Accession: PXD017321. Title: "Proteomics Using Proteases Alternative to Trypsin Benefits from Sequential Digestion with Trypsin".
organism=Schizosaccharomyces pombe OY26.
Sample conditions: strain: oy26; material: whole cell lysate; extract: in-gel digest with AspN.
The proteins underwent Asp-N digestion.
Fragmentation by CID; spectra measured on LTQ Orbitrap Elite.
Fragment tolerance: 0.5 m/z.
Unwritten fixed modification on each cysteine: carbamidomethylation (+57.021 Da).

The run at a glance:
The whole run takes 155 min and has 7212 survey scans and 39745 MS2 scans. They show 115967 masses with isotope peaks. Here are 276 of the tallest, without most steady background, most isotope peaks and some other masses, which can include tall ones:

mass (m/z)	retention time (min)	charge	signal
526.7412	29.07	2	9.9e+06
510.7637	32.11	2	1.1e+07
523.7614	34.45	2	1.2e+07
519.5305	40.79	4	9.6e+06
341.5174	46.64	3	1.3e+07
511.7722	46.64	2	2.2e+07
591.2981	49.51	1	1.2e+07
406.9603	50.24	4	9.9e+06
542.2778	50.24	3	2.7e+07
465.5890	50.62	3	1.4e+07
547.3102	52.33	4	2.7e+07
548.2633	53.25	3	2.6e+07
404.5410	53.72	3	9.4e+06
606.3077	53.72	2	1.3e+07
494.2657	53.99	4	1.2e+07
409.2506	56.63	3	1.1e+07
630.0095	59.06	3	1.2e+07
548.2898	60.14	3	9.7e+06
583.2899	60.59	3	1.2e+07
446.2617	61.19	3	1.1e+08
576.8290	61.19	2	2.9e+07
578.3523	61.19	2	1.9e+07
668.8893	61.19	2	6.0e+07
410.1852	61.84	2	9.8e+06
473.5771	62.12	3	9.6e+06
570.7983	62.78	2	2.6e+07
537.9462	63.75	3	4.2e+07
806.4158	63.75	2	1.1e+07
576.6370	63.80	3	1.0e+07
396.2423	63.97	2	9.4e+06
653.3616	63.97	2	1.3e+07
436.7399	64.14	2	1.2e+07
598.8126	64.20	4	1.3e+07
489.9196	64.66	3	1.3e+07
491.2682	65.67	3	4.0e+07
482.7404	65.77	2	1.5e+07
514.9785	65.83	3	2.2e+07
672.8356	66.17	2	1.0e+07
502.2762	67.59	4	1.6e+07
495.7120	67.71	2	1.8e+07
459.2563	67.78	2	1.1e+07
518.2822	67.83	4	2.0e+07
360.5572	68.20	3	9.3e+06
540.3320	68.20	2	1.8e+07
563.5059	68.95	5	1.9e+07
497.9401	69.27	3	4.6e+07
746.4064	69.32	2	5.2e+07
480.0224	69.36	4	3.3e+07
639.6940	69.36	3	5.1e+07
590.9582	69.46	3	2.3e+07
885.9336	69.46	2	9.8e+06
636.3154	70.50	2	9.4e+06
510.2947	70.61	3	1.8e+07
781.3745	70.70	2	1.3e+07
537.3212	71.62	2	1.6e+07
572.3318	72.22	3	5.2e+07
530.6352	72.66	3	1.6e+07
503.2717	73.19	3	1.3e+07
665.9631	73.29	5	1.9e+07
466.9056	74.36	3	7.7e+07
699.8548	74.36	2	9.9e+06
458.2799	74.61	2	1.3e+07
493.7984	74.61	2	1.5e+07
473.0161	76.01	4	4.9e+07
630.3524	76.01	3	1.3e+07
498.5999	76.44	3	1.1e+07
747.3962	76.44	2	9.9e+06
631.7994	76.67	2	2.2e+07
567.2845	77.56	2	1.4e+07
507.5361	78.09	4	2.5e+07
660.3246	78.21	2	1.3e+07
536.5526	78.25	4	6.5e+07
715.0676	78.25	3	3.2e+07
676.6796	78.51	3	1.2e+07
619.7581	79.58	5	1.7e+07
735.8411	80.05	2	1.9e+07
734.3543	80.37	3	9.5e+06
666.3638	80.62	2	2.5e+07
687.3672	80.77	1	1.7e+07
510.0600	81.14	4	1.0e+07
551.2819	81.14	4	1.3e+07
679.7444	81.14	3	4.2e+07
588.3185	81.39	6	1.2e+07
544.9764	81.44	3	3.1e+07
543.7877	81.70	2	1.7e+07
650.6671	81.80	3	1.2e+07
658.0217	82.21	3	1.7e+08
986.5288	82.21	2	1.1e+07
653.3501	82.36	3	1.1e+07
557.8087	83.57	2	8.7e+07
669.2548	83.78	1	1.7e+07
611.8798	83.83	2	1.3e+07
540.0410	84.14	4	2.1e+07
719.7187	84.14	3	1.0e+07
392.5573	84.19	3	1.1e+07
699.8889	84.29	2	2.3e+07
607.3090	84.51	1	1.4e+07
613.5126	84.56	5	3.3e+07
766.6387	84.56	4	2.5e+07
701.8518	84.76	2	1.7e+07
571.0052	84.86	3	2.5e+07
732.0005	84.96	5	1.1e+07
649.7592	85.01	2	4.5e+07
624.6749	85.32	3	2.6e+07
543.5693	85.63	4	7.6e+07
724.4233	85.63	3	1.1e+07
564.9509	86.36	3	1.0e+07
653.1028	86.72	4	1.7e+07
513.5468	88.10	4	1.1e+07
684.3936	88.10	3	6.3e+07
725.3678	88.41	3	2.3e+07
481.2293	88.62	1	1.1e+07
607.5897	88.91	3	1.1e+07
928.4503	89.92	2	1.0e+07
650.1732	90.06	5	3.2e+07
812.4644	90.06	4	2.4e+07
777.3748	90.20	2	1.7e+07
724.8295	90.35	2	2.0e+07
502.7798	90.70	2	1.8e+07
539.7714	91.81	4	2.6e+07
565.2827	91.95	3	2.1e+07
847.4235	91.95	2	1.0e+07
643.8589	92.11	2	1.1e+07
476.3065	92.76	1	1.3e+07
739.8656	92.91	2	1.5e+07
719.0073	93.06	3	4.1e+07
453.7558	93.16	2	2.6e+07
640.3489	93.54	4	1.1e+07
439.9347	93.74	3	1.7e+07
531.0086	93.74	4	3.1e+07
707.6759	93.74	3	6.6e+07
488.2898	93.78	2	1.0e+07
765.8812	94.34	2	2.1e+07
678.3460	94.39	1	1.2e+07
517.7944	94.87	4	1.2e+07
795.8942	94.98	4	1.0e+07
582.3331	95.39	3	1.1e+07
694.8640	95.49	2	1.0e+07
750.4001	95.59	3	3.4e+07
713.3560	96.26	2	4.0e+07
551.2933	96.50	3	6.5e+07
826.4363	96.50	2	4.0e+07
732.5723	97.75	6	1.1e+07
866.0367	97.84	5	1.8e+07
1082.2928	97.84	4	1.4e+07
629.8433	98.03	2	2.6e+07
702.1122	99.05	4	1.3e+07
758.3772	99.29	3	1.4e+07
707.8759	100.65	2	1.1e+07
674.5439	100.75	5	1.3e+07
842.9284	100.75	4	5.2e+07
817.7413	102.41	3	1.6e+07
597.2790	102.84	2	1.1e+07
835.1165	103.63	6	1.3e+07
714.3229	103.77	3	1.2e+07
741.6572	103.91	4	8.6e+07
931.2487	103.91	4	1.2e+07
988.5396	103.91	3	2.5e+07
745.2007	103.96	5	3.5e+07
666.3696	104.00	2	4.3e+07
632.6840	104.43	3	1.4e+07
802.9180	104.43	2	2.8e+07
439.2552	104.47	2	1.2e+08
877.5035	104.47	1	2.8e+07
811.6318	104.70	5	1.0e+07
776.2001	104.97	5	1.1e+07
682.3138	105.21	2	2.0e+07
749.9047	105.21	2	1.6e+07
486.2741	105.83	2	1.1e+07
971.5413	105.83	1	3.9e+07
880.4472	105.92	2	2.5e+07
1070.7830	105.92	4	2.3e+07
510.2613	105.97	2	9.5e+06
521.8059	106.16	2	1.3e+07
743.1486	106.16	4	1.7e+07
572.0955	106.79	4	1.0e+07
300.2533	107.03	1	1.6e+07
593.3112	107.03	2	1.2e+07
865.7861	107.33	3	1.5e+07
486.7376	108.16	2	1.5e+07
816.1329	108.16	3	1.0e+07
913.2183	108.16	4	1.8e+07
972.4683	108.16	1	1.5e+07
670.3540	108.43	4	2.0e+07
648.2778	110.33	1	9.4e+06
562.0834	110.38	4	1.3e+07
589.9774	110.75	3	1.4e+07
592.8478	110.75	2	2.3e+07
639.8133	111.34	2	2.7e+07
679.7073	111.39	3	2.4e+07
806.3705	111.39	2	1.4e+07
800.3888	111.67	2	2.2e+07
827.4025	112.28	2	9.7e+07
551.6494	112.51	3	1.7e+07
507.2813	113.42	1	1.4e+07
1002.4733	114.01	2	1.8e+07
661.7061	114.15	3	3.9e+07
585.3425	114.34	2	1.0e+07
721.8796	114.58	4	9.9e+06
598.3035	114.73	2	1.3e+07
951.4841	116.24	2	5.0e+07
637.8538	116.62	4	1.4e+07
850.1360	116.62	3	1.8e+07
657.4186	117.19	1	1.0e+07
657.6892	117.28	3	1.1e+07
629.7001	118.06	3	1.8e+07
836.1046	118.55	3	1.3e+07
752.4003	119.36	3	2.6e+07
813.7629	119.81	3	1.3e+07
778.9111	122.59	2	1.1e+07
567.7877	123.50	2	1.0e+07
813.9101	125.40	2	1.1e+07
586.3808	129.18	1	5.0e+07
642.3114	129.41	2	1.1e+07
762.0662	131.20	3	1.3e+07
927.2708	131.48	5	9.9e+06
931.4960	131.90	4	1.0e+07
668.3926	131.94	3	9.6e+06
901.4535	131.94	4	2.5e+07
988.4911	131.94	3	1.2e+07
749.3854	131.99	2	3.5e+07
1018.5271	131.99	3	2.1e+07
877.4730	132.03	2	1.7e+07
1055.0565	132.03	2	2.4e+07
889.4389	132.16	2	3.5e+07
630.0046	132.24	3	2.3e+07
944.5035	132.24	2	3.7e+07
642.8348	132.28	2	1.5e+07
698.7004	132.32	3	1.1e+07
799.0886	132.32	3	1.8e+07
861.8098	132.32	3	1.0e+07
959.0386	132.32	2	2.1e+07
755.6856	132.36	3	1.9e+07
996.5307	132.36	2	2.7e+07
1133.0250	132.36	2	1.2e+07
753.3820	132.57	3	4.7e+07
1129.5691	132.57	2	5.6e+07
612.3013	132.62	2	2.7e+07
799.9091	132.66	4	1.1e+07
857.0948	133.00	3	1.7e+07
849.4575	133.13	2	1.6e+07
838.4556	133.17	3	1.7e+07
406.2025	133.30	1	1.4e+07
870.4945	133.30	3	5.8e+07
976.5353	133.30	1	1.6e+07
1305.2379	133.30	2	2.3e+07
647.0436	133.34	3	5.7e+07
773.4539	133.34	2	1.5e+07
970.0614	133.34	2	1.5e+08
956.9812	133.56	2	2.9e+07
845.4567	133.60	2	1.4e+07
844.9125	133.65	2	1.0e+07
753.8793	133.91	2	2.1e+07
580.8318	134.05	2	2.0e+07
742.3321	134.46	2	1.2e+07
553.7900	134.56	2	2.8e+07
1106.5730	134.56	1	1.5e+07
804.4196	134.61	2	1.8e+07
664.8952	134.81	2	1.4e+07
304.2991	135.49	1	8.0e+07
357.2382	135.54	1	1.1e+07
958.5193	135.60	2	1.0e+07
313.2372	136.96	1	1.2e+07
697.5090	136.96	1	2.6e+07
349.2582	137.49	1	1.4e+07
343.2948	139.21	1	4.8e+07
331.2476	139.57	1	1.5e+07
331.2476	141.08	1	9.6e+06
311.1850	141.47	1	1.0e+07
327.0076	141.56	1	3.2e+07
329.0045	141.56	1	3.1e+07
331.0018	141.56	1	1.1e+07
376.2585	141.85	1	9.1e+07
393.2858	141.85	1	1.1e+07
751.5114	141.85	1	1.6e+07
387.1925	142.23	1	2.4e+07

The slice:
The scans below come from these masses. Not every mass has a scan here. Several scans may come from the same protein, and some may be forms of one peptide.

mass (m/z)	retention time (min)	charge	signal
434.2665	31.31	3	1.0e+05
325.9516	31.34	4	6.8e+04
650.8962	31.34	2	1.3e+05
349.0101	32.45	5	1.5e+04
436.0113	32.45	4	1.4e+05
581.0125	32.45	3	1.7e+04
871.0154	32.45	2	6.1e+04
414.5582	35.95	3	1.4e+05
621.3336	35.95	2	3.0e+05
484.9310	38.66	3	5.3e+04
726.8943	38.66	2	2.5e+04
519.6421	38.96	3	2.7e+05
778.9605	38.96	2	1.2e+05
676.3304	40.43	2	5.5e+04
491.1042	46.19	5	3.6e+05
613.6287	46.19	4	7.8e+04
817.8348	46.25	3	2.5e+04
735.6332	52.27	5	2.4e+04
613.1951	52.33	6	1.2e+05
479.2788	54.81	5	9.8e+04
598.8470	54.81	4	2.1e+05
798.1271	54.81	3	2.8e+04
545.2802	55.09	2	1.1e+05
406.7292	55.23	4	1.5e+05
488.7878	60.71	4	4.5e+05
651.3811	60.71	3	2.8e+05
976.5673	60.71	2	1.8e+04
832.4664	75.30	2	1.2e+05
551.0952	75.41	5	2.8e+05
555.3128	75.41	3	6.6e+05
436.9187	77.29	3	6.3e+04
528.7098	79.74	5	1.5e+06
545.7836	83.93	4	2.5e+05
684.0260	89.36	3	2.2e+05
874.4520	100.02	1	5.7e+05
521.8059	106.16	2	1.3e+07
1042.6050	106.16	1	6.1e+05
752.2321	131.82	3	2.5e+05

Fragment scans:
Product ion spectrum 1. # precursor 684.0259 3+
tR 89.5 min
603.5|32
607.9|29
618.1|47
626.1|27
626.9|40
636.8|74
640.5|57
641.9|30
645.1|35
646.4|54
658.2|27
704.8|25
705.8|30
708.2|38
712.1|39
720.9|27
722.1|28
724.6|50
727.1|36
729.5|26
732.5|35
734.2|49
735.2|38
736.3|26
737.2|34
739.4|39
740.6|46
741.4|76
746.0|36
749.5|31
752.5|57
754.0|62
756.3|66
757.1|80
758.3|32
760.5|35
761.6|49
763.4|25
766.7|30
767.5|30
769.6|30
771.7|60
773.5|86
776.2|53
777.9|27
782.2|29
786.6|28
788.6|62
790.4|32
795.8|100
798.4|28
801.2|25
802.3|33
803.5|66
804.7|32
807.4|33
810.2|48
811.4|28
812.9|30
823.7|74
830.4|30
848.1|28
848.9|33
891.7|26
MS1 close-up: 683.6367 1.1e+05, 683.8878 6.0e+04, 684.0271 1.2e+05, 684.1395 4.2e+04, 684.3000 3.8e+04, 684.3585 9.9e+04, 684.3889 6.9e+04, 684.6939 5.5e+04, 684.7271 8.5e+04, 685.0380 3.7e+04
Best match: DYLGQTKIIMATNRPDTL (confidence 0.50) or anything else (confidence 0.50)
Source protein: Probable 26S proteasome subunit rpt4 (rpt4, O74445), if the peptide is right
Peaks accounted for: {"b14++": 803.5, "b11++": 618.1, "y7-H2O": 798.4}

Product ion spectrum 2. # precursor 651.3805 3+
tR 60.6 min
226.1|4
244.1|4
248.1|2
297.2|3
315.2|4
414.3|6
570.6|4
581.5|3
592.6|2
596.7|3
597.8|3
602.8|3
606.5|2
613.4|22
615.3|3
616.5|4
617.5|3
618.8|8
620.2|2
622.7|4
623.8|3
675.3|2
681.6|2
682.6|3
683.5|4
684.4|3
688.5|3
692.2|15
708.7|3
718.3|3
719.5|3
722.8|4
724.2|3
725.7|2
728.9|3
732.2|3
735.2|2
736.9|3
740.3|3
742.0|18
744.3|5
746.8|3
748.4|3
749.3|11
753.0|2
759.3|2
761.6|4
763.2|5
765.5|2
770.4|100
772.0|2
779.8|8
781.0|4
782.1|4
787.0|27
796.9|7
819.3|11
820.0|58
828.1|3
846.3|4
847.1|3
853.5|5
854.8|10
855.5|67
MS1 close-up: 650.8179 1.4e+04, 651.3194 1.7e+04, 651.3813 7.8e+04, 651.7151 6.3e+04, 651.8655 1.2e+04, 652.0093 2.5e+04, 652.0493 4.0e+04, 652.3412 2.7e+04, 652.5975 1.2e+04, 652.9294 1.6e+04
Best match: DKAVGVQANSPRGVVLITK (confidence 0.90)
Source protein: Large ribosomal subunit protein eL28 (rpl44, O14069)
Peaks accounted for: {"y15++": 770.4, "y17++": 855.5, "y16++": 820.0, "y18+++": 613.4, "y13++": 692.2, "b4": 414.3, "b2": 244.1, "b3": 315.2, "y2": 248.1}

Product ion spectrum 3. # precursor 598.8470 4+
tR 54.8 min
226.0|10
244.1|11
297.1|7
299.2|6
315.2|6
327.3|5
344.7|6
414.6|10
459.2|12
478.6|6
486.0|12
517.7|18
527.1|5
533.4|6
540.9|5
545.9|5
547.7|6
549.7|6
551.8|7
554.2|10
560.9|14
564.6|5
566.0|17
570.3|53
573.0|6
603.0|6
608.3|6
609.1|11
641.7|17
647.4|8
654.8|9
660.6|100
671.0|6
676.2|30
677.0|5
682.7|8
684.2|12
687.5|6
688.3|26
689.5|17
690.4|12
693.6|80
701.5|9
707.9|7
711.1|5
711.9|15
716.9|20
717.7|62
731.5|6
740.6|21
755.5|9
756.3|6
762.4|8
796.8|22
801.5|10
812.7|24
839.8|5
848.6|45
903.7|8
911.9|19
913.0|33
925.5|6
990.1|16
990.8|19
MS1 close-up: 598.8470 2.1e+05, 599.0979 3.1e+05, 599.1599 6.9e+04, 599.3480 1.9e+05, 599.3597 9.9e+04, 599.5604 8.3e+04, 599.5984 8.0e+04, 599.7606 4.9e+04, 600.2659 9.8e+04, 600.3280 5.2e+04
Relative to scan 2, the neutral mass is about 440.24 Da heavier. Recurring here: scan 2's b3. Moved by the same mass, divided by the ion's charge: that scan's y2 to 688.3 (y6 here), y13++ to 911.9 (y17++ here), y15++ to 990.1 (y19++ here).
Best match: DKAVGVQANSPRGVVLITKTNPK (confidence 0.99)
Source protein: Large ribosomal subunit protein eL28 (rpl44, O14069)
Peaks accounted for: {"y19+++": 660.6, "y20+++": 693.6, "b6": 570.3, "y6": 688.3, "y15++": 812.7, "b16++": 796.8, "y17++": 911.9, "y18+++": 641.7, "y19++": 990.1, "y13++": 711.9, "b10++": 486.0, "y4": 459.2, "y2 or b2": 244.1, "b2-H2O or y2-H2O": 226.0, "y7": 801.5, "y14++": 755.5, "b18++": 903.7, "b3-H2O": 297.1, "y6++": 344.7, "b3": 315.2}

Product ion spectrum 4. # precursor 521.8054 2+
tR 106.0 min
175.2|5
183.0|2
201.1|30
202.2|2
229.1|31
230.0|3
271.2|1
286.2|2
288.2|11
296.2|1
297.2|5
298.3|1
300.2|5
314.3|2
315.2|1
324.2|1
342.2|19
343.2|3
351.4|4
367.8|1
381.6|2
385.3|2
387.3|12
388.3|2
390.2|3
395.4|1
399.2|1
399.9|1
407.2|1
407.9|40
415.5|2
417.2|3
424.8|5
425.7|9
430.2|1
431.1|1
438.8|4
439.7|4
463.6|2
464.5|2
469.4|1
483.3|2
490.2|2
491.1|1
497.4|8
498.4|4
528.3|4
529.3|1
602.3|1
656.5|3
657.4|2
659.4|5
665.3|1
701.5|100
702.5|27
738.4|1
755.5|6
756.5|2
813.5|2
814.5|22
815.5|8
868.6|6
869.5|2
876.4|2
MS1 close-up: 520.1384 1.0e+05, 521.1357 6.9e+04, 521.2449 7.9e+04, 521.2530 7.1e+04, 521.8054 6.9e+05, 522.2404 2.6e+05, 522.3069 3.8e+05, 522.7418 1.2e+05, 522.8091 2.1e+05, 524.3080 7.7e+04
Best match: DLIWQVIR (confidence 0.99)
Source protein: Large ribosomal subunit protein eL28 (rpl44, O14069)
Peaks accounted for: {"y5": 701.5, "y6++": 407.9, "b2": 229.1, "a2": 201.1, "y5 isotope": 702.5, "y6": 814.5, "b3": 342.2, "y3": 387.3, "y2": 288.2, "y4-H2O": 497.4, "y6 isotope": 815.5, "b6": 755.5, "b7": 868.6, "y1": 175.2, "y5++": 351.4, "b4": 528.3, "b5": 656.5, "y7++": 464.5, "b6 isotope": 756.5, "b7 isotope": 869.5, "y3 isotope": 388.3, "b5 isotope": 657.4, "b4 isotope": 529.3}

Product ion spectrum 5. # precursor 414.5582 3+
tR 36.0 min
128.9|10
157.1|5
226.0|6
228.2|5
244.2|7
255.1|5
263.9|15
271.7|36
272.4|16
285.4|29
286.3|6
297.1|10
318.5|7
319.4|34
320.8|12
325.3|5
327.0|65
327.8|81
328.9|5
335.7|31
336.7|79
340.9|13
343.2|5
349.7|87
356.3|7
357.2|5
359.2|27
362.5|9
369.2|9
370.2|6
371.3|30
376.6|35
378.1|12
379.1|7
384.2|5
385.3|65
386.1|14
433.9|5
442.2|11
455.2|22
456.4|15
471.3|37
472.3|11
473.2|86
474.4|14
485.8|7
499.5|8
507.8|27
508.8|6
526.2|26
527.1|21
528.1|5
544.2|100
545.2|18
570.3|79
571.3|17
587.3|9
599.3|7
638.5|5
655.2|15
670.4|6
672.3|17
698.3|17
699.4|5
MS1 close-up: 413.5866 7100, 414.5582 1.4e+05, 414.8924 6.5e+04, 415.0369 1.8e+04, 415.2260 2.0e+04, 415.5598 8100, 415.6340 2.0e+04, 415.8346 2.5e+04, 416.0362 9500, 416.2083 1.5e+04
Against scan 3, the neutral mass is about 1150.71 Da lighter. Recurring here: scan 3's b6 and b10++. Moved by the same mass, divided by the ion's charge: scan 3's y17++ to 336.7 (y6++ here).
Best match: DKAVGVQANSPR (confidence 0.99)
Source protein: Large ribosomal subunit protein eL28 (rpl44, O14069)
Peaks accounted for: {"y5": 544.2, "b7++": 349.7, "y4": 473.2, "y6++": 336.7, "b6": 570.3, "b8++": 385.3, "b5": 471.3, "y3": 359.2, "y4-H2O or y9-H2O++": 455.2, "y5 isotope": 545.2, "y6": 672.3, "b6 isotope": 571.3, "b7": 698.3, "y4 isotope": 474.4, "b7-H2O++": 340.9, "b9++": 442.2, "b5 isotope": 472.3, "b3-H2O": 297.1, "b10++": 485.8, "b2": 244.2, "y2-NH3": 255.1, "b7 isotope": 699.4, "y1-H2O": 157.1}

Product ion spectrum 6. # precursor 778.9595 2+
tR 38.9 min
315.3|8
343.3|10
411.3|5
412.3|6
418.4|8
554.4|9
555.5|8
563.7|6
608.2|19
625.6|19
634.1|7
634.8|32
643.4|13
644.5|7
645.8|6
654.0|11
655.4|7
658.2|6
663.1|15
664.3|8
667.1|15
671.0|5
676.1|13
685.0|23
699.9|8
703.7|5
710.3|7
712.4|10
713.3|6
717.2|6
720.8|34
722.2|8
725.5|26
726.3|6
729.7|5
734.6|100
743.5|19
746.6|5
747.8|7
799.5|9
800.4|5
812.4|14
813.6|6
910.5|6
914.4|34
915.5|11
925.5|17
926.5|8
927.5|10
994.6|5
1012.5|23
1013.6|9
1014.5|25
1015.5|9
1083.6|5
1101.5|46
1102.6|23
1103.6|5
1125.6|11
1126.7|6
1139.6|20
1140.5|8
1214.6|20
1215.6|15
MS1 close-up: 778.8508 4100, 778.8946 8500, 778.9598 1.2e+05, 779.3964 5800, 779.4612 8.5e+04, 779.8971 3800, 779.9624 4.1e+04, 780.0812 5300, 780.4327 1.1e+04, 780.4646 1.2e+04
Best match: ASAILSSQRPKKTVA (confidence 0.99)
Source protein: Large ribosomal subunit protein eL28 (rpl44, O14069)
Peaks accounted for: {"b14++ or y14-H2O++": 734.6, "y10": 1101.5, "b9": 914.4, "b12++": 634.8, "y9": 1014.5, "y10 isotope": 1102.6, "b13++": 685.0, "b11": 1139.6, "y11": 1214.6, "y14++": 743.5, "y11 isotope": 1215.6, "y6": 643.4, "b9 isotope": 915.5, "y8": 927.5, "y7": 799.5, "y9 isotope": 1015.5, "y13++": 699.9, "b11 isotope": 1140.5, "y6 isotope": 644.5, "y8-NH3": 910.5, "y10-H2O": 1083.6, "b10-NH3": 994.6, "y7 isotope": 800.4}

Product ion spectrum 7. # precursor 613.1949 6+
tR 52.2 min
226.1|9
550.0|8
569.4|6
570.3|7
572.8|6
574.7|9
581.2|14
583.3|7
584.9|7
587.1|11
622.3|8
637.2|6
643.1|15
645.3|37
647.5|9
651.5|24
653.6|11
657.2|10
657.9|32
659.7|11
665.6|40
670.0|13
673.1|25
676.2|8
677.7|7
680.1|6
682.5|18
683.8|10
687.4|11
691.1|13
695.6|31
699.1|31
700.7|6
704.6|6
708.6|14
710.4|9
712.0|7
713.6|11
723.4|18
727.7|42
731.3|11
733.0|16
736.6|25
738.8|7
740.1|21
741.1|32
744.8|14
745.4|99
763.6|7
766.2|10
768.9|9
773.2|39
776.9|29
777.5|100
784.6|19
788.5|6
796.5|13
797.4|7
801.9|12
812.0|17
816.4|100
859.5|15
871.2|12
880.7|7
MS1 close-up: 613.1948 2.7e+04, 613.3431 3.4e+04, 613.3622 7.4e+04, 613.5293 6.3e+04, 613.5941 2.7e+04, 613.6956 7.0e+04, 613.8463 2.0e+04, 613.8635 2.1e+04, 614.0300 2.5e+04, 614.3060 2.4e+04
Best match: DKAVGVQANSPRGVVLITKTNPKNAQKPAKLFRK (confidence 0.90)
Source protein: Large ribosomal subunit protein eL28 (rpl44, O14069)
Peaks accounted for: {"b15++": 740.1, "y19+++": 733.0, "y7": 859.5, "b16++": 796.5, "y15++": 871.2, "b2-H2O or y3++": 226.1, "y13++": 763.6, "b6": 570.3}

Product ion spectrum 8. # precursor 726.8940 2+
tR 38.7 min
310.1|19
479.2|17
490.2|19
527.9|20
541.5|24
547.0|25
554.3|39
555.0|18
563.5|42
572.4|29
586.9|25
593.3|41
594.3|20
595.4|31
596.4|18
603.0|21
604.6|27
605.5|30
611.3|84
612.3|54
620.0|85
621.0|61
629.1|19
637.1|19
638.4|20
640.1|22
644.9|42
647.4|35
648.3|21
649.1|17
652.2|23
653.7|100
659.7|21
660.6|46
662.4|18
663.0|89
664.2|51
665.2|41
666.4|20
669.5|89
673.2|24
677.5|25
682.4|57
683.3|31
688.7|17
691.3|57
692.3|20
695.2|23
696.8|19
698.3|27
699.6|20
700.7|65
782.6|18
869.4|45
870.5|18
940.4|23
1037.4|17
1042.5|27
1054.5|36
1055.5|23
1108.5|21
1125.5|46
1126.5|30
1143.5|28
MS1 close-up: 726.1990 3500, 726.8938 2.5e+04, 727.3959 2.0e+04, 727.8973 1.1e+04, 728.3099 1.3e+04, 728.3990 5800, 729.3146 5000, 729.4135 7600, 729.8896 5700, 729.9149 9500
Best match: DVIANASSRKTYK (confidence 0.99)
Source protein: Large ribosomal subunit protein eL28 (rpl44, O14069)
Peaks accounted for: {"y12++": 669.5, "y11++": 620.0, "y10": 1125.5, "y7": 869.4, "y10++": 563.5, "y9": 1054.5, "y10 isotope": 1126.5, "b11++": 572.4, "b11": 1143.5, "b10": 1042.5, "y8": 940.4, "y9 isotope": 1055.5, "y5": 695.2, "y10-NH3": 1108.5, "y9++": 527.9, "y2 or b3-H2O": 310.1, "y7 isotope": 870.5, "y6": 782.6, "y9-NH3": 1037.4}

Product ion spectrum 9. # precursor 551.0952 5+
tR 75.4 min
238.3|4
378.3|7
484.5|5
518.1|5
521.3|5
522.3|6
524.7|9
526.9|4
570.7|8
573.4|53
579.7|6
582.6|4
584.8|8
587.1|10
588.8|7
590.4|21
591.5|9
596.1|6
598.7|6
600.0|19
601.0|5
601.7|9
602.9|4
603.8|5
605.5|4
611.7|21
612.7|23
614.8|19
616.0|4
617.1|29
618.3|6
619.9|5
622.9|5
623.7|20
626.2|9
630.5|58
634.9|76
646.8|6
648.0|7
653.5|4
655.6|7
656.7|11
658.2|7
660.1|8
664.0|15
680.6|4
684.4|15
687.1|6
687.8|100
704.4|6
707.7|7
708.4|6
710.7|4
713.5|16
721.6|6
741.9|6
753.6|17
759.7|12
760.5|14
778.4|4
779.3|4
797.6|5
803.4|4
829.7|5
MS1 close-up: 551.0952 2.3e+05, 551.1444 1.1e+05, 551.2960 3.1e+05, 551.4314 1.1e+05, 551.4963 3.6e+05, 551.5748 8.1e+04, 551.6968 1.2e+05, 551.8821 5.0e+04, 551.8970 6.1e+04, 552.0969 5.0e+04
Best match: DTALEKYKSYLLQHREWDSKLK (confidence 0.90)
Source protein: Probable 26S proteasome subunit rpt4 (rpt4, O74445)
Peaks accounted for: {"y5": 590.4, "y9++": 600.0, "b12++": 713.5, "y10++": 664.0, "b11++": 656.7, "y5 isotope": 591.5, "y14+++": 601.7, "b6": 658.2, "b7-H2O": 803.4}

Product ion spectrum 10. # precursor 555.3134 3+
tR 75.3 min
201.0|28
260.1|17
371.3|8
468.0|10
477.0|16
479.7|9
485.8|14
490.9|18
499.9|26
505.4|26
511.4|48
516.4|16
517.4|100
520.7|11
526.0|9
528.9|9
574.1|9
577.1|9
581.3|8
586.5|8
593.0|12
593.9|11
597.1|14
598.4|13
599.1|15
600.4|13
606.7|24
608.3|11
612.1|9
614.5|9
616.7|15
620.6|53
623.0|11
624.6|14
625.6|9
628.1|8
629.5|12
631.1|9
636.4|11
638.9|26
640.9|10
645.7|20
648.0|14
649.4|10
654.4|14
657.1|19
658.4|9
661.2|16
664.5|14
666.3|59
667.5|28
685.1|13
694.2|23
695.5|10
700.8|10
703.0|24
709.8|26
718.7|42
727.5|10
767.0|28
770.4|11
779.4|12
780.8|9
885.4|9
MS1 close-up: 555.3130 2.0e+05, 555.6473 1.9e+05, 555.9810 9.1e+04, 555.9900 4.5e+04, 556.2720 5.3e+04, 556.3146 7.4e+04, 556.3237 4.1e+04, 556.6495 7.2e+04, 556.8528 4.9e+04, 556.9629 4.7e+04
Best match: DLKKLEGTIDYQKL (confidence 0.99)
Source protein: Probable 26S proteasome subunit rpt4 (rpt4, O74445)
Peaks accounted for: {"y13+++": 517.4, "y5": 666.3, "y12++": 718.7, "a2": 201.0, "b13++": 767.0, "y5 isotope": 667.5, "b9++": 499.9, "b11++": 638.9, "b12++": 703.0, "y2": 260.1, "y11++": 654.4, "b5": 598.4, "y6": 779.4, "b6": 727.5, "b8": 885.4}

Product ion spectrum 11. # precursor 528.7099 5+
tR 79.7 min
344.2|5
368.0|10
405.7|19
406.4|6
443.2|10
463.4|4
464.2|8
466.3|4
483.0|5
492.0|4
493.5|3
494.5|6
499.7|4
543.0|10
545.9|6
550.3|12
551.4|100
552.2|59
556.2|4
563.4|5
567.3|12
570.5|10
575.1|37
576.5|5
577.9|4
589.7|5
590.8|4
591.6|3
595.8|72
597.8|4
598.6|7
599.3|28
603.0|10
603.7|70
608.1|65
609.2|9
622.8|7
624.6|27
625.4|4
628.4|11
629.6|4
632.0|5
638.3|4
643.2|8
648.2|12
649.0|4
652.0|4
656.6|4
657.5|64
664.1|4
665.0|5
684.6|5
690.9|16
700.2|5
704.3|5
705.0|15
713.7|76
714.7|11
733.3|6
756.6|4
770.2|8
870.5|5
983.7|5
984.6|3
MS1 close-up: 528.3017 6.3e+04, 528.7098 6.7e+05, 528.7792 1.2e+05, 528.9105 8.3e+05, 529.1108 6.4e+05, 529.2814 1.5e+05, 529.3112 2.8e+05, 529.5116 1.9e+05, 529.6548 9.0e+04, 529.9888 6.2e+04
Best match: DDLVKVSVARASAILSSQRPKKTVA (confidence 0.99)
Source protein: Large ribosomal subunit protein eL28 (rpl44, O14069)
Peaks accounted for: {"y10++": 551.4, "b14++": 713.7, "y17+++": 595.8, "y11++": 608.1, "b13-H2O++ or b13-NH3++": 648.2, "y18+++": 628.4, "b4": 443.2, "y13++": 700.2, "b3": 344.2}

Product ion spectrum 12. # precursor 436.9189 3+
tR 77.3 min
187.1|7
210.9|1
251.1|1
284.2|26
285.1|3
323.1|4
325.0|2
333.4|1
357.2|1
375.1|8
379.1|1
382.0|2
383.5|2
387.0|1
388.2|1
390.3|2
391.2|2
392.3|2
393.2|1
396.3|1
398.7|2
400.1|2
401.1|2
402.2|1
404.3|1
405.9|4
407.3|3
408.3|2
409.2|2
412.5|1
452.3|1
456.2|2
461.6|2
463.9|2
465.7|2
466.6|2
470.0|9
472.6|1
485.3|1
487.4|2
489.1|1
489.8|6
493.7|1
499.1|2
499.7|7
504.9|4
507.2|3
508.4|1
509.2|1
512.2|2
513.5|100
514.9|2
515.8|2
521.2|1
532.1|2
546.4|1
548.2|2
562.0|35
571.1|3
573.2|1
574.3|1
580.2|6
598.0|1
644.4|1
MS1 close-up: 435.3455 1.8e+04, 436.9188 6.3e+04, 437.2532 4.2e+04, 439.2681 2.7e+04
Best match: DKRVAGLWVPPA (confidence 0.90)
Source protein: Bouquet formation protein 4 (bqt4, O60158)
Peaks accounted for: {"b9++": 513.5, "b10++": 562.0, "y3": 284.2, "b10+++": 375.1, "y2": 187.1, "b8++": 463.9}

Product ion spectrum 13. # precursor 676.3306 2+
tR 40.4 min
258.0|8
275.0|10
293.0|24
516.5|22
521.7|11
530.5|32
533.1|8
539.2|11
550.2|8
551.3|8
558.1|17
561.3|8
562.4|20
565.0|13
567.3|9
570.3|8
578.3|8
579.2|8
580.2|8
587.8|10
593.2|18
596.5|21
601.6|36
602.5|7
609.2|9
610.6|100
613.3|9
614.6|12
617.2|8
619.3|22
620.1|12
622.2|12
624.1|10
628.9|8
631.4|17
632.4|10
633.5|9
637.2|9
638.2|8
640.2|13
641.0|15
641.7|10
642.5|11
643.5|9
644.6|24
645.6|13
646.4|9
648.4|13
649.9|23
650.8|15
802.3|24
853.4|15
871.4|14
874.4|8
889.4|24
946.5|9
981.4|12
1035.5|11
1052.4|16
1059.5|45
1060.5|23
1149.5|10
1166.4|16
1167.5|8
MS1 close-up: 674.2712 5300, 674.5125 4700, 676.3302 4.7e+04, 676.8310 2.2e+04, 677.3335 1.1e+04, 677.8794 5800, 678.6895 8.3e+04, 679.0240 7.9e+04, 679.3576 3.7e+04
Best match: GKNAQRFSGLCN (confidence 0.99)
Source protein: Large ribosomal subunit protein eL28 (rpl44, O14069)
Peaks accounted for: {"b11++": 610.6, "b10": 1059.5, "b10++": 530.5, "y2": 293.0, "b8": 889.4, "b7": 802.3, "b10 isotope": 1060.5, "y9": 1052.4, "y10": 1166.4, "y7": 853.4, "b8-H2O": 871.4, "y8": 981.4, "y2-H2O": 275.0, "b9": 946.5, "y10 isotope": 1167.5, "y5": 550.2, "y5-NH3": 533.1}

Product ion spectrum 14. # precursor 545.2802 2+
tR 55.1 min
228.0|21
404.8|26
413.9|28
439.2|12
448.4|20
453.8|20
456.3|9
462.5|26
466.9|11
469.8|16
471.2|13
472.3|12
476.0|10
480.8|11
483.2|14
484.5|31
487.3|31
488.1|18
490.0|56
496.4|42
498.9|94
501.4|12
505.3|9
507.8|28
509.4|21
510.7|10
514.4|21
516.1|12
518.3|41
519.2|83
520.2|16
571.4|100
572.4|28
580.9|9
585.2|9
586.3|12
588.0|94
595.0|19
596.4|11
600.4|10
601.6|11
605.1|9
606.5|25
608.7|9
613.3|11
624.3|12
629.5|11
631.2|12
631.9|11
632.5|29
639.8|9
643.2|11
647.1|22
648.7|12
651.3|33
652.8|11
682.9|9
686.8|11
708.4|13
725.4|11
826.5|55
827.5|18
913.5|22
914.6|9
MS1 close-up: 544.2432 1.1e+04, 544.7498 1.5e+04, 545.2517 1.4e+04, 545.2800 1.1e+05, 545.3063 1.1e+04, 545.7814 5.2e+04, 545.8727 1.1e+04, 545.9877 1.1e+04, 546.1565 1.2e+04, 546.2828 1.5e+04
Best match: DLRVSPGTSTG (confidence 0.99)
Source protein: DnaJ homolog 1, mitochondrial (mdj1, P87239)
Peaks accounted for: {"b5": 571.4, "y6": 519.2, "b8": 826.5, "b4": 484.5, "b5 isotope": 572.4, "b9": 913.5, "b8 isotope": 827.5, "y6 isotope": 520.2, "b7-NH3": 708.4, "b7": 725.4, "a4": 456.3, "b9 isotope": 914.6}

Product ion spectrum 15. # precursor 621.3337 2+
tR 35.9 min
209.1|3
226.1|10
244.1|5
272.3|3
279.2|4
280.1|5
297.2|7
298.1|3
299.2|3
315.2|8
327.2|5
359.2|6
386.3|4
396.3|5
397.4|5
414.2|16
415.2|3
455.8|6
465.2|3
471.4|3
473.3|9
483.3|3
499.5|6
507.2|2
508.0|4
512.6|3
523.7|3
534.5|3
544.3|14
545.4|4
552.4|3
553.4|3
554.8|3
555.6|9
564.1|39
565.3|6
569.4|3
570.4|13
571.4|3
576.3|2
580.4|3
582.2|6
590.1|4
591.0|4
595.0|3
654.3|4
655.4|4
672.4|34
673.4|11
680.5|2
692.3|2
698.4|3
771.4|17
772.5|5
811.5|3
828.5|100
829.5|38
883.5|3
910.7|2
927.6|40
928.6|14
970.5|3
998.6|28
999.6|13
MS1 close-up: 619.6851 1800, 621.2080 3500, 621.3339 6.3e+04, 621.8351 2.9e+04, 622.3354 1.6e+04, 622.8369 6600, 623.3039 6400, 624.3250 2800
Same neutral mass as scan 5, at another charge and at about the same time. The peaks in common include that scan's b2, b5, b6, b7, y3, y4, y5 and y6.
Best match: DKAVGVQANSPR (confidence 0.99)
Source protein: Large ribosomal subunit protein eL28 (rpl44, O14069)
Peaks accounted for: {"y8": 828.5, "y9": 927.6, "y11++": 564.1, "y8 isotope": 829.5, "y6": 672.4, "y10": 998.6, "y7": 771.4, "b4": 414.2, "y9 isotope": 928.6, "y5": 544.3, "b6": 570.4, "y10 isotope": 999.6, "y6 isotope": 673.4, "b2-H2O": 226.1, "y4": 473.3, "b3": 315.2, "b3-H2O": 297.2, "y3": 359.2, "b2": 244.1, "b4-NH3": 397.4, "b4-H2O": 396.3, "y7 isotope": 772.5, "y5 isotope": 545.4, "y6-NH3": 655.4, "y6-H2O": 654.3, "b5": 471.4, "b4 isotope": 415.2, "b7": 698.4, "y2": 272.3, "y8-NH3": 811.5, "b6-H2O": 552.4, "b10": 970.5, "b9": 883.5, "b6 isotope": 571.4, "b7-H2O": 680.5}

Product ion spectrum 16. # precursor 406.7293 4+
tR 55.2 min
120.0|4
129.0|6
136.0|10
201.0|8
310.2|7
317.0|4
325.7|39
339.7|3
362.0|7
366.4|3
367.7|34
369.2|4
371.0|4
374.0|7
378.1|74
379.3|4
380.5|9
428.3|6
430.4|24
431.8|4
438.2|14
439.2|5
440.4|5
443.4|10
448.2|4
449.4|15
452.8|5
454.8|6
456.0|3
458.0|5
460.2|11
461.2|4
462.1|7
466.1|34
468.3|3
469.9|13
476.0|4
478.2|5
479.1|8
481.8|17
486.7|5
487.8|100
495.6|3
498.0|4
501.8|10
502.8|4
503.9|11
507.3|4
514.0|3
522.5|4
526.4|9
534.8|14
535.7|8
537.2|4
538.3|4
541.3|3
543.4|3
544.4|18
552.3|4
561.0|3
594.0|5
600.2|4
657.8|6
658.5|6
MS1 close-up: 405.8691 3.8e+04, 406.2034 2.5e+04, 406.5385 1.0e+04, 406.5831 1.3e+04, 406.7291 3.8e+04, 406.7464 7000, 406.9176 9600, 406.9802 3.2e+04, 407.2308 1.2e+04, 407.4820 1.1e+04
Best match: DLRFGNRDLVKKY (confidence 0.99)
Source protein: Probable 26S proteasome subunit rpt4 (rpt4, O74445)
Peaks accounted for: {"b8++": 487.8, "b8+++ or y5++": 325.7, "y11+++": 466.1, "b7++": 430.4, "b9++": 544.4, "b12+++": 481.8, "y3": 438.2, "y12+++": 503.9, "imm(Y)": 136.0, "a2": 201.0, "y2": 310.2, "y3 isotope": 439.2, "imm(F)": 120.0}

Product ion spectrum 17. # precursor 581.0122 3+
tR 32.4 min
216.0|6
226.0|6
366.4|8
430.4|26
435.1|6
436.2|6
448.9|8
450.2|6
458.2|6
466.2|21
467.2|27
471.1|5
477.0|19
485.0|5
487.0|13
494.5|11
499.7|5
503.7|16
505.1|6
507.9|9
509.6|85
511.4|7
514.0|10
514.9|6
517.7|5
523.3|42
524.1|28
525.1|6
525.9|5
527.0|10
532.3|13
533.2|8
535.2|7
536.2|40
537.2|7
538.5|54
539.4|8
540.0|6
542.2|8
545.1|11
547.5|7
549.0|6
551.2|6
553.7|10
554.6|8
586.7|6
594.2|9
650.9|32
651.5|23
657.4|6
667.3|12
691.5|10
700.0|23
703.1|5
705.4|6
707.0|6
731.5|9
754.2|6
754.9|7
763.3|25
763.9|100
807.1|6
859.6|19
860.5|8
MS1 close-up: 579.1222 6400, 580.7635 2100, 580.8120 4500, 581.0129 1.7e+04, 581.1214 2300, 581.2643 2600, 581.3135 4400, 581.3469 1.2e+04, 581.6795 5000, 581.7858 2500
Best match: TNPKNAQKPAKLFRK (confidence 0.90) or KTNPKNAQKPAKLFR (confidence 0.05)
The evidence is split between these peptides.
Source protein: Large ribosomal subunit protein eL28 (rpl44, O14069)
Peaks accounted for (best match): {"y13++": 763.9, "y13+++": 509.6, "y11++": 650.9, "y7++": 430.4, "y7": 859.6, "y8++": 494.5, "y5": 691.5, "y10++": 594.2, "y7 isotope": 860.5, "y3": 450.2, "b2": 216.0}

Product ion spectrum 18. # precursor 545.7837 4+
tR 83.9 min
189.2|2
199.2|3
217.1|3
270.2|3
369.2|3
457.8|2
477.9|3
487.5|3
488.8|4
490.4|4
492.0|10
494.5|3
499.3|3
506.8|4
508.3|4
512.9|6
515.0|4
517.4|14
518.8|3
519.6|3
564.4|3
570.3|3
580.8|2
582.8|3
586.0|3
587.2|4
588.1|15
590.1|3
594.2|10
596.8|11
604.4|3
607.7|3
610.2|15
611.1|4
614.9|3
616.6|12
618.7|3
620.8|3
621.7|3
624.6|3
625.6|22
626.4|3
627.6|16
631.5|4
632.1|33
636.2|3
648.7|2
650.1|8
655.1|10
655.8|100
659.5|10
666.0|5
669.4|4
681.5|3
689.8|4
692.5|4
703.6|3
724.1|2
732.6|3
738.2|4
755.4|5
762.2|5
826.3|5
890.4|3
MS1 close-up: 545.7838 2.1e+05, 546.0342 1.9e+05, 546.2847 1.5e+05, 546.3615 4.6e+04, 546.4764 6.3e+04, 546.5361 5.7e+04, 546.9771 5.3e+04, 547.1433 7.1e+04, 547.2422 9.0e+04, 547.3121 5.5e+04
Best match: DTALEKYKSYLLQHREW (confidence 0.99)
Source protein: Probable 26S proteasome subunit rpt4 (rpt4, O74445)
Peaks accounted for: {"y15+++": 655.8, "y14+++": 632.1, "y4": 627.6, "y4-NH3": 610.2, "y13-H2O+++": 588.1, "y9++ or b15+++": 616.6, "y13+++": 594.2, "b16+++": 659.5, "y5": 755.4, "y3": 490.4, "y4-NH3 isotope": 611.1, "b2": 217.1, "a2": 189.2}

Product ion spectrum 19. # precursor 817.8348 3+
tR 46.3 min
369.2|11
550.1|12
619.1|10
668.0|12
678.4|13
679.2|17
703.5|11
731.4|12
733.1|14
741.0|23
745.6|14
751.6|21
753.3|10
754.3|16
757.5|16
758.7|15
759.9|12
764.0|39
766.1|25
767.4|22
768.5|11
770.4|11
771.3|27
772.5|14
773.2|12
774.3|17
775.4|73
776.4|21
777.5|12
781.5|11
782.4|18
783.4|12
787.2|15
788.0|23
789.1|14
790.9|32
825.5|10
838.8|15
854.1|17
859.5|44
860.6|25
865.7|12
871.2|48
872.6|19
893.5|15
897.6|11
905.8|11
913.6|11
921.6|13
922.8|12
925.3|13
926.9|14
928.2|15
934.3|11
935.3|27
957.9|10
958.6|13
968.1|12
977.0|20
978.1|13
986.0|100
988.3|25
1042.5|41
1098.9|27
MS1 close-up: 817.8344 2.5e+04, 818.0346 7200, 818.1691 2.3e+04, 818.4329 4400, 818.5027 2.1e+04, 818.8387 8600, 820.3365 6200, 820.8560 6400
Best match: GVVLITKTNPKNAQKPAKLFRK (confidence 0.90)
Source protein: Large ribosomal subunit protein eL28 (rpl44, O14069)
Peaks accounted for: {"y17++": 986.0, "y15++": 871.2, "y7": 859.5, "y18++": 1042.5, "y19++": 1098.9, "y16++": 935.3, "y7 isotope": 860.6, "b14++ or y19+++": 733.1, "b4": 369.2}

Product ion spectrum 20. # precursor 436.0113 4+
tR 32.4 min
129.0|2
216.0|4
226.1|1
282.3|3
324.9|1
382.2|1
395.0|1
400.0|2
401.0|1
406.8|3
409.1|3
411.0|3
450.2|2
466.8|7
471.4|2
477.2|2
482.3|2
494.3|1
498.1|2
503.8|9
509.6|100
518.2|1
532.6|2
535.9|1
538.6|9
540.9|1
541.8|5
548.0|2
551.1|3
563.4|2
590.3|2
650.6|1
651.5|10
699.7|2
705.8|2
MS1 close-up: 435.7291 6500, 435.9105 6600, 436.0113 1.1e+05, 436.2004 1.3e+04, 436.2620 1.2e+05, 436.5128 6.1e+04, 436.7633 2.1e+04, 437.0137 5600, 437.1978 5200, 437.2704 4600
The same neutral mass as scan 17, at another charge and at about the same time. Recurring here: that scan's b2, y3 and y13+++.
Best match: TNPKNAQKPAKLFRK (confidence 0.99)
Source protein: Large ribosomal subunit protein eL28 (rpl44, O14069)
Peaks accounted for: {"y13+++": 509.6, "y13-NH3+++": 503.8, "b2": 216.0, "y4++": 282.3, "y3": 450.2}

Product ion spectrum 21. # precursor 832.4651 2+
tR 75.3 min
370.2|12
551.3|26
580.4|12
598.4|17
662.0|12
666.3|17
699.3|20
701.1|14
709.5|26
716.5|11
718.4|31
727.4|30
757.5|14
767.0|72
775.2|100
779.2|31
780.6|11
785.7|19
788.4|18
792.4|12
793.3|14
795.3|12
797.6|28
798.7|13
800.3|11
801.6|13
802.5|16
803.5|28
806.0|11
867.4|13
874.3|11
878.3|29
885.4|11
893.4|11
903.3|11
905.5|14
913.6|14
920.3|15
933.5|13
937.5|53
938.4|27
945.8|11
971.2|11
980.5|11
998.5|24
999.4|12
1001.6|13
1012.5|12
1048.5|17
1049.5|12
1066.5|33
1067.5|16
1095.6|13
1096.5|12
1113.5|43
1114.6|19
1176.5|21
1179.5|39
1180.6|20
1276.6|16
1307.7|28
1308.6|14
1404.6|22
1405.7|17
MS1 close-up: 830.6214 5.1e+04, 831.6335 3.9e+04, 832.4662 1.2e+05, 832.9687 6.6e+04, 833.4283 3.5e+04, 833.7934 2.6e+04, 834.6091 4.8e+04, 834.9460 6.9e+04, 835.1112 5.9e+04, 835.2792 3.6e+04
The same neutral mass as scan 10, in a different charge state and at about the same time. Recurring here: that scan's b5, b6, b8, b13++, y5, y6 and y12++.
Best match: DLKKLEGTIDYQKL (confidence 0.99)
Source protein: Probable 26S proteasome subunit rpt4 (rpt4, O74445)
Peaks accounted for: {"y13++": 775.2, "b13++": 767.0, "y8": 937.5, "b10": 1113.5, "y10": 1179.5, "y9": 1066.5, "y12++": 718.4, "y6": 779.2, "b6": 727.4, "y11": 1307.7, "y8 isotope": 938.4, "b6-H2O or y12-H2O++": 709.5, "y4": 551.3, "b9": 998.5, "b12": 1404.6, "y10 isotope": 1180.6, "a6": 699.3, "b10 isotope": 1114.6, "y5": 666.3, "b12 isotope": 1405.7, "b5": 598.4, "b11": 1276.6, "y9 isotope": 1067.5, "y11 isotope": 1308.6, "b8-H2O": 867.4, "b10-H2O": 1095.6, "b5-H2O": 580.4, "b9 isotope": 999.4, "y3-H2O": 370.2, "b9-H2O": 980.5, "b8": 885.4}

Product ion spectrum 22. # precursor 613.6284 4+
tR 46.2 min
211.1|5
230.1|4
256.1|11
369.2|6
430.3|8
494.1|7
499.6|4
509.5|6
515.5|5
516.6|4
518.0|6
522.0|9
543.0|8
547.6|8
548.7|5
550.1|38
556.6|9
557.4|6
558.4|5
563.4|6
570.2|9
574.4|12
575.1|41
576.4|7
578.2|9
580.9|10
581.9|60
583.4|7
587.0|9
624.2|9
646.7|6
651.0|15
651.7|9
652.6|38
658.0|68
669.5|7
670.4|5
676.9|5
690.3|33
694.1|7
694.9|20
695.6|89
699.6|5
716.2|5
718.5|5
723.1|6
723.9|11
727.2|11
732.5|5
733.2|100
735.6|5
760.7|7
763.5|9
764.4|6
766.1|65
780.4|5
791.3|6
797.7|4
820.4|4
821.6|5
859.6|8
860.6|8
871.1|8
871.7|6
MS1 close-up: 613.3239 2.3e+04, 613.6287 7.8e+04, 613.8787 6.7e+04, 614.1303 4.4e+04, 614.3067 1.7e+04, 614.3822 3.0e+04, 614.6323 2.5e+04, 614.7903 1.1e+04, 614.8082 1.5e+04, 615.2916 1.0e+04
The same neutral mass as scan 19, at another charge and at about the same time. Recurring here: that scan's b4, y7 and y15++.
Best match: GVVLITKTNPKNAQKPAKLFRK (confidence 0.99)
Source protein: Large ribosomal subunit protein eL28 (rpl44, O14069)
Peaks accounted for: {"b14++": 733.2, "y20+++": 766.1, "y11++": 651.0, "b3": 256.1, "b14-H2O++": 723.9, "y13++": 763.5, "y7": 859.6, "y14+++": 547.6, "y15++": 871.1, "b6": 583.4, "b11++": 576.4, "y4": 563.4, "b4": 369.2}

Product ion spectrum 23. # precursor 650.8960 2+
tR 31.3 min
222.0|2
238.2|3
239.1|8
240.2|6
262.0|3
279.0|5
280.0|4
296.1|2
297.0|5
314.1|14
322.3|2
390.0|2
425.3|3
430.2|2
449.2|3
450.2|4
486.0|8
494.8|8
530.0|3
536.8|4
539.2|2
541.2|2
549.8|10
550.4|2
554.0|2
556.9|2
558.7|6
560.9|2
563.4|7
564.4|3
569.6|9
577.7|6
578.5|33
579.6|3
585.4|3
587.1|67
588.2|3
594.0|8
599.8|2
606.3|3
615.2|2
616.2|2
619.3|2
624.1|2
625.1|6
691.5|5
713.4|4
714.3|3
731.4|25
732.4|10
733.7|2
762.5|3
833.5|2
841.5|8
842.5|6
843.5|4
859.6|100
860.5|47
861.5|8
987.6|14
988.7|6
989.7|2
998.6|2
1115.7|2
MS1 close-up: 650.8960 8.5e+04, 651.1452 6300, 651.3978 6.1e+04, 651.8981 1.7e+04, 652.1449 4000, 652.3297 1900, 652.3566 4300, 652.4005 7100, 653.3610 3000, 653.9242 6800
Compared with scan 17, the neutral mass is about 440.24 Da lighter. The peaks in common include that scan's y3, y5, y7, y7++ and y10++.
Best match: NAQKPAKLFRK (confidence 0.99)
Source protein: Large ribosomal subunit protein eL28 (rpl44, O14069)
Peaks accounted for: {"y7": 859.6, "y7 isotope": 860.5, "b3": 314.1, "y8": 987.6, "y10++": 594.0, "y7-H2O": 841.5, "y4": 563.4, "y8 isotope": 988.7, "y5": 691.5, "b3-NH3": 297.0, "y3": 450.2, "y6": 762.5, "y4 isotope": 564.4, "b4-NH3": 425.3, "y7++": 430.2, "b9": 998.6, "b3-H2O": 296.1, "y9": 1115.7}

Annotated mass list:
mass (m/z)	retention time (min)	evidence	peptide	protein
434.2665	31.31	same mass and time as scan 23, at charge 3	NAQKPAKLFRK	rpl44
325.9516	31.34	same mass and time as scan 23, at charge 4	NAQKPAKLFRK	rpl44
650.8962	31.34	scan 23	NAQKPAKLFRK	rpl44
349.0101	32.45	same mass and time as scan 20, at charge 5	TNPKNAQKPAKLFRK	rpl44
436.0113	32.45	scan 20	TNPKNAQKPAKLFRK	rpl44
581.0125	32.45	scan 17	TNPKNAQKPAKLFRK	rpl44
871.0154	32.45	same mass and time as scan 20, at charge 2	TNPKNAQKPAKLFRK	rpl44
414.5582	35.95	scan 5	DKAVGVQANSPR	rpl44
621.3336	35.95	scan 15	DKAVGVQANSPR	rpl44
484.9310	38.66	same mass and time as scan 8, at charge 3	DVIANASSRKTYK	rpl44
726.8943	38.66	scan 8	DVIANASSRKTYK	rpl44
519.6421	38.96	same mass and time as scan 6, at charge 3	ASAILSSQRPKKTVA	rpl44
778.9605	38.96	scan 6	ASAILSSQRPKKTVA	rpl44
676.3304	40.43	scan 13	GKNAQRFSGLCN	rpl44
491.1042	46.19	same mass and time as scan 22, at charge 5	GVVLITKTNPKNAQKPAKLFRK	rpl44
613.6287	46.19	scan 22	GVVLITKTNPKNAQKPAKLFRK	rpl44
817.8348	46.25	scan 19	GVVLITKTNPKNAQKPAKLFRK	rpl44
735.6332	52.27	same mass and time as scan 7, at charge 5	DKAVGVQANSPRGVVLITKTNPKNAQKPAKLFRK	rpl44
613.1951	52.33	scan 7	DKAVGVQANSPRGVVLITKTNPKNAQKPAKLFRK	rpl44
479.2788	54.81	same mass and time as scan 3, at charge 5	DKAVGVQANSPRGVVLITKTNPK	rpl44
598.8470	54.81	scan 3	DKAVGVQANSPRGVVLITKTNPK	rpl44
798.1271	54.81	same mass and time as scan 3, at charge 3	DKAVGVQANSPRGVVLITKTNPK	rpl44
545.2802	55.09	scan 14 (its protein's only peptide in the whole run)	DLRVSPGTSTG	mdj1 (rests on one peptide)
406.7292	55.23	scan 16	DLRFGNRDLVKKY	rpt4
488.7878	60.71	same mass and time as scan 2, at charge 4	DKAVGVQANSPRGVVLITK	rpl44
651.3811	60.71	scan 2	DKAVGVQANSPRGVVLITK	rpl44
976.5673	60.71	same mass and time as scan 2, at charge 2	DKAVGVQANSPRGVVLITK	rpl44
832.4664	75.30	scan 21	DLKKLEGTIDYQKL	rpt4
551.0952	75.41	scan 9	DTALEKYKSYLLQHREWDSKLK	rpt4
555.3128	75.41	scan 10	DLKKLEGTIDYQKL	rpt4
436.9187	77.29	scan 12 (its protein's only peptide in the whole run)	DKRVAGLWVPPA	bqt4 (rests on one peptide)
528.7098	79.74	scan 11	DDLVKVSVARASAILSSQRPKKTVA	rpl44
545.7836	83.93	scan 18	DTALEKYKSYLLQHREW	rpt4
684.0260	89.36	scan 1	DYLGQTKIIMATNRPDTL (uncertain)	rpt4, if the peptide is right
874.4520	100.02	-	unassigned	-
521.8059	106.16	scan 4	DLIWQVIR	rpl44
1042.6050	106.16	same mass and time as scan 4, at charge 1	DLIWQVIR	rpl44
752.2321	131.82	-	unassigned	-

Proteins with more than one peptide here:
- Scans 2, 3, 4, 5, 6, 7, 8, 11, 13, 15, 17, 19, 20, 22 and 23: 12 peptides of Large ribosomal subunit protein eL28 (rpl44, O14069). These scans cover residues 6-13, 39-97 and 110-134 of its 134 residues.
- Scans 9, 10, 16, 18 and 21: 4 peptides of Probable 26S proteasome subunit rpt4 (rpt4, O74445). These scans cover residues 5-39 and 375-388 of its 388 residues. Scan 1 may belong here too.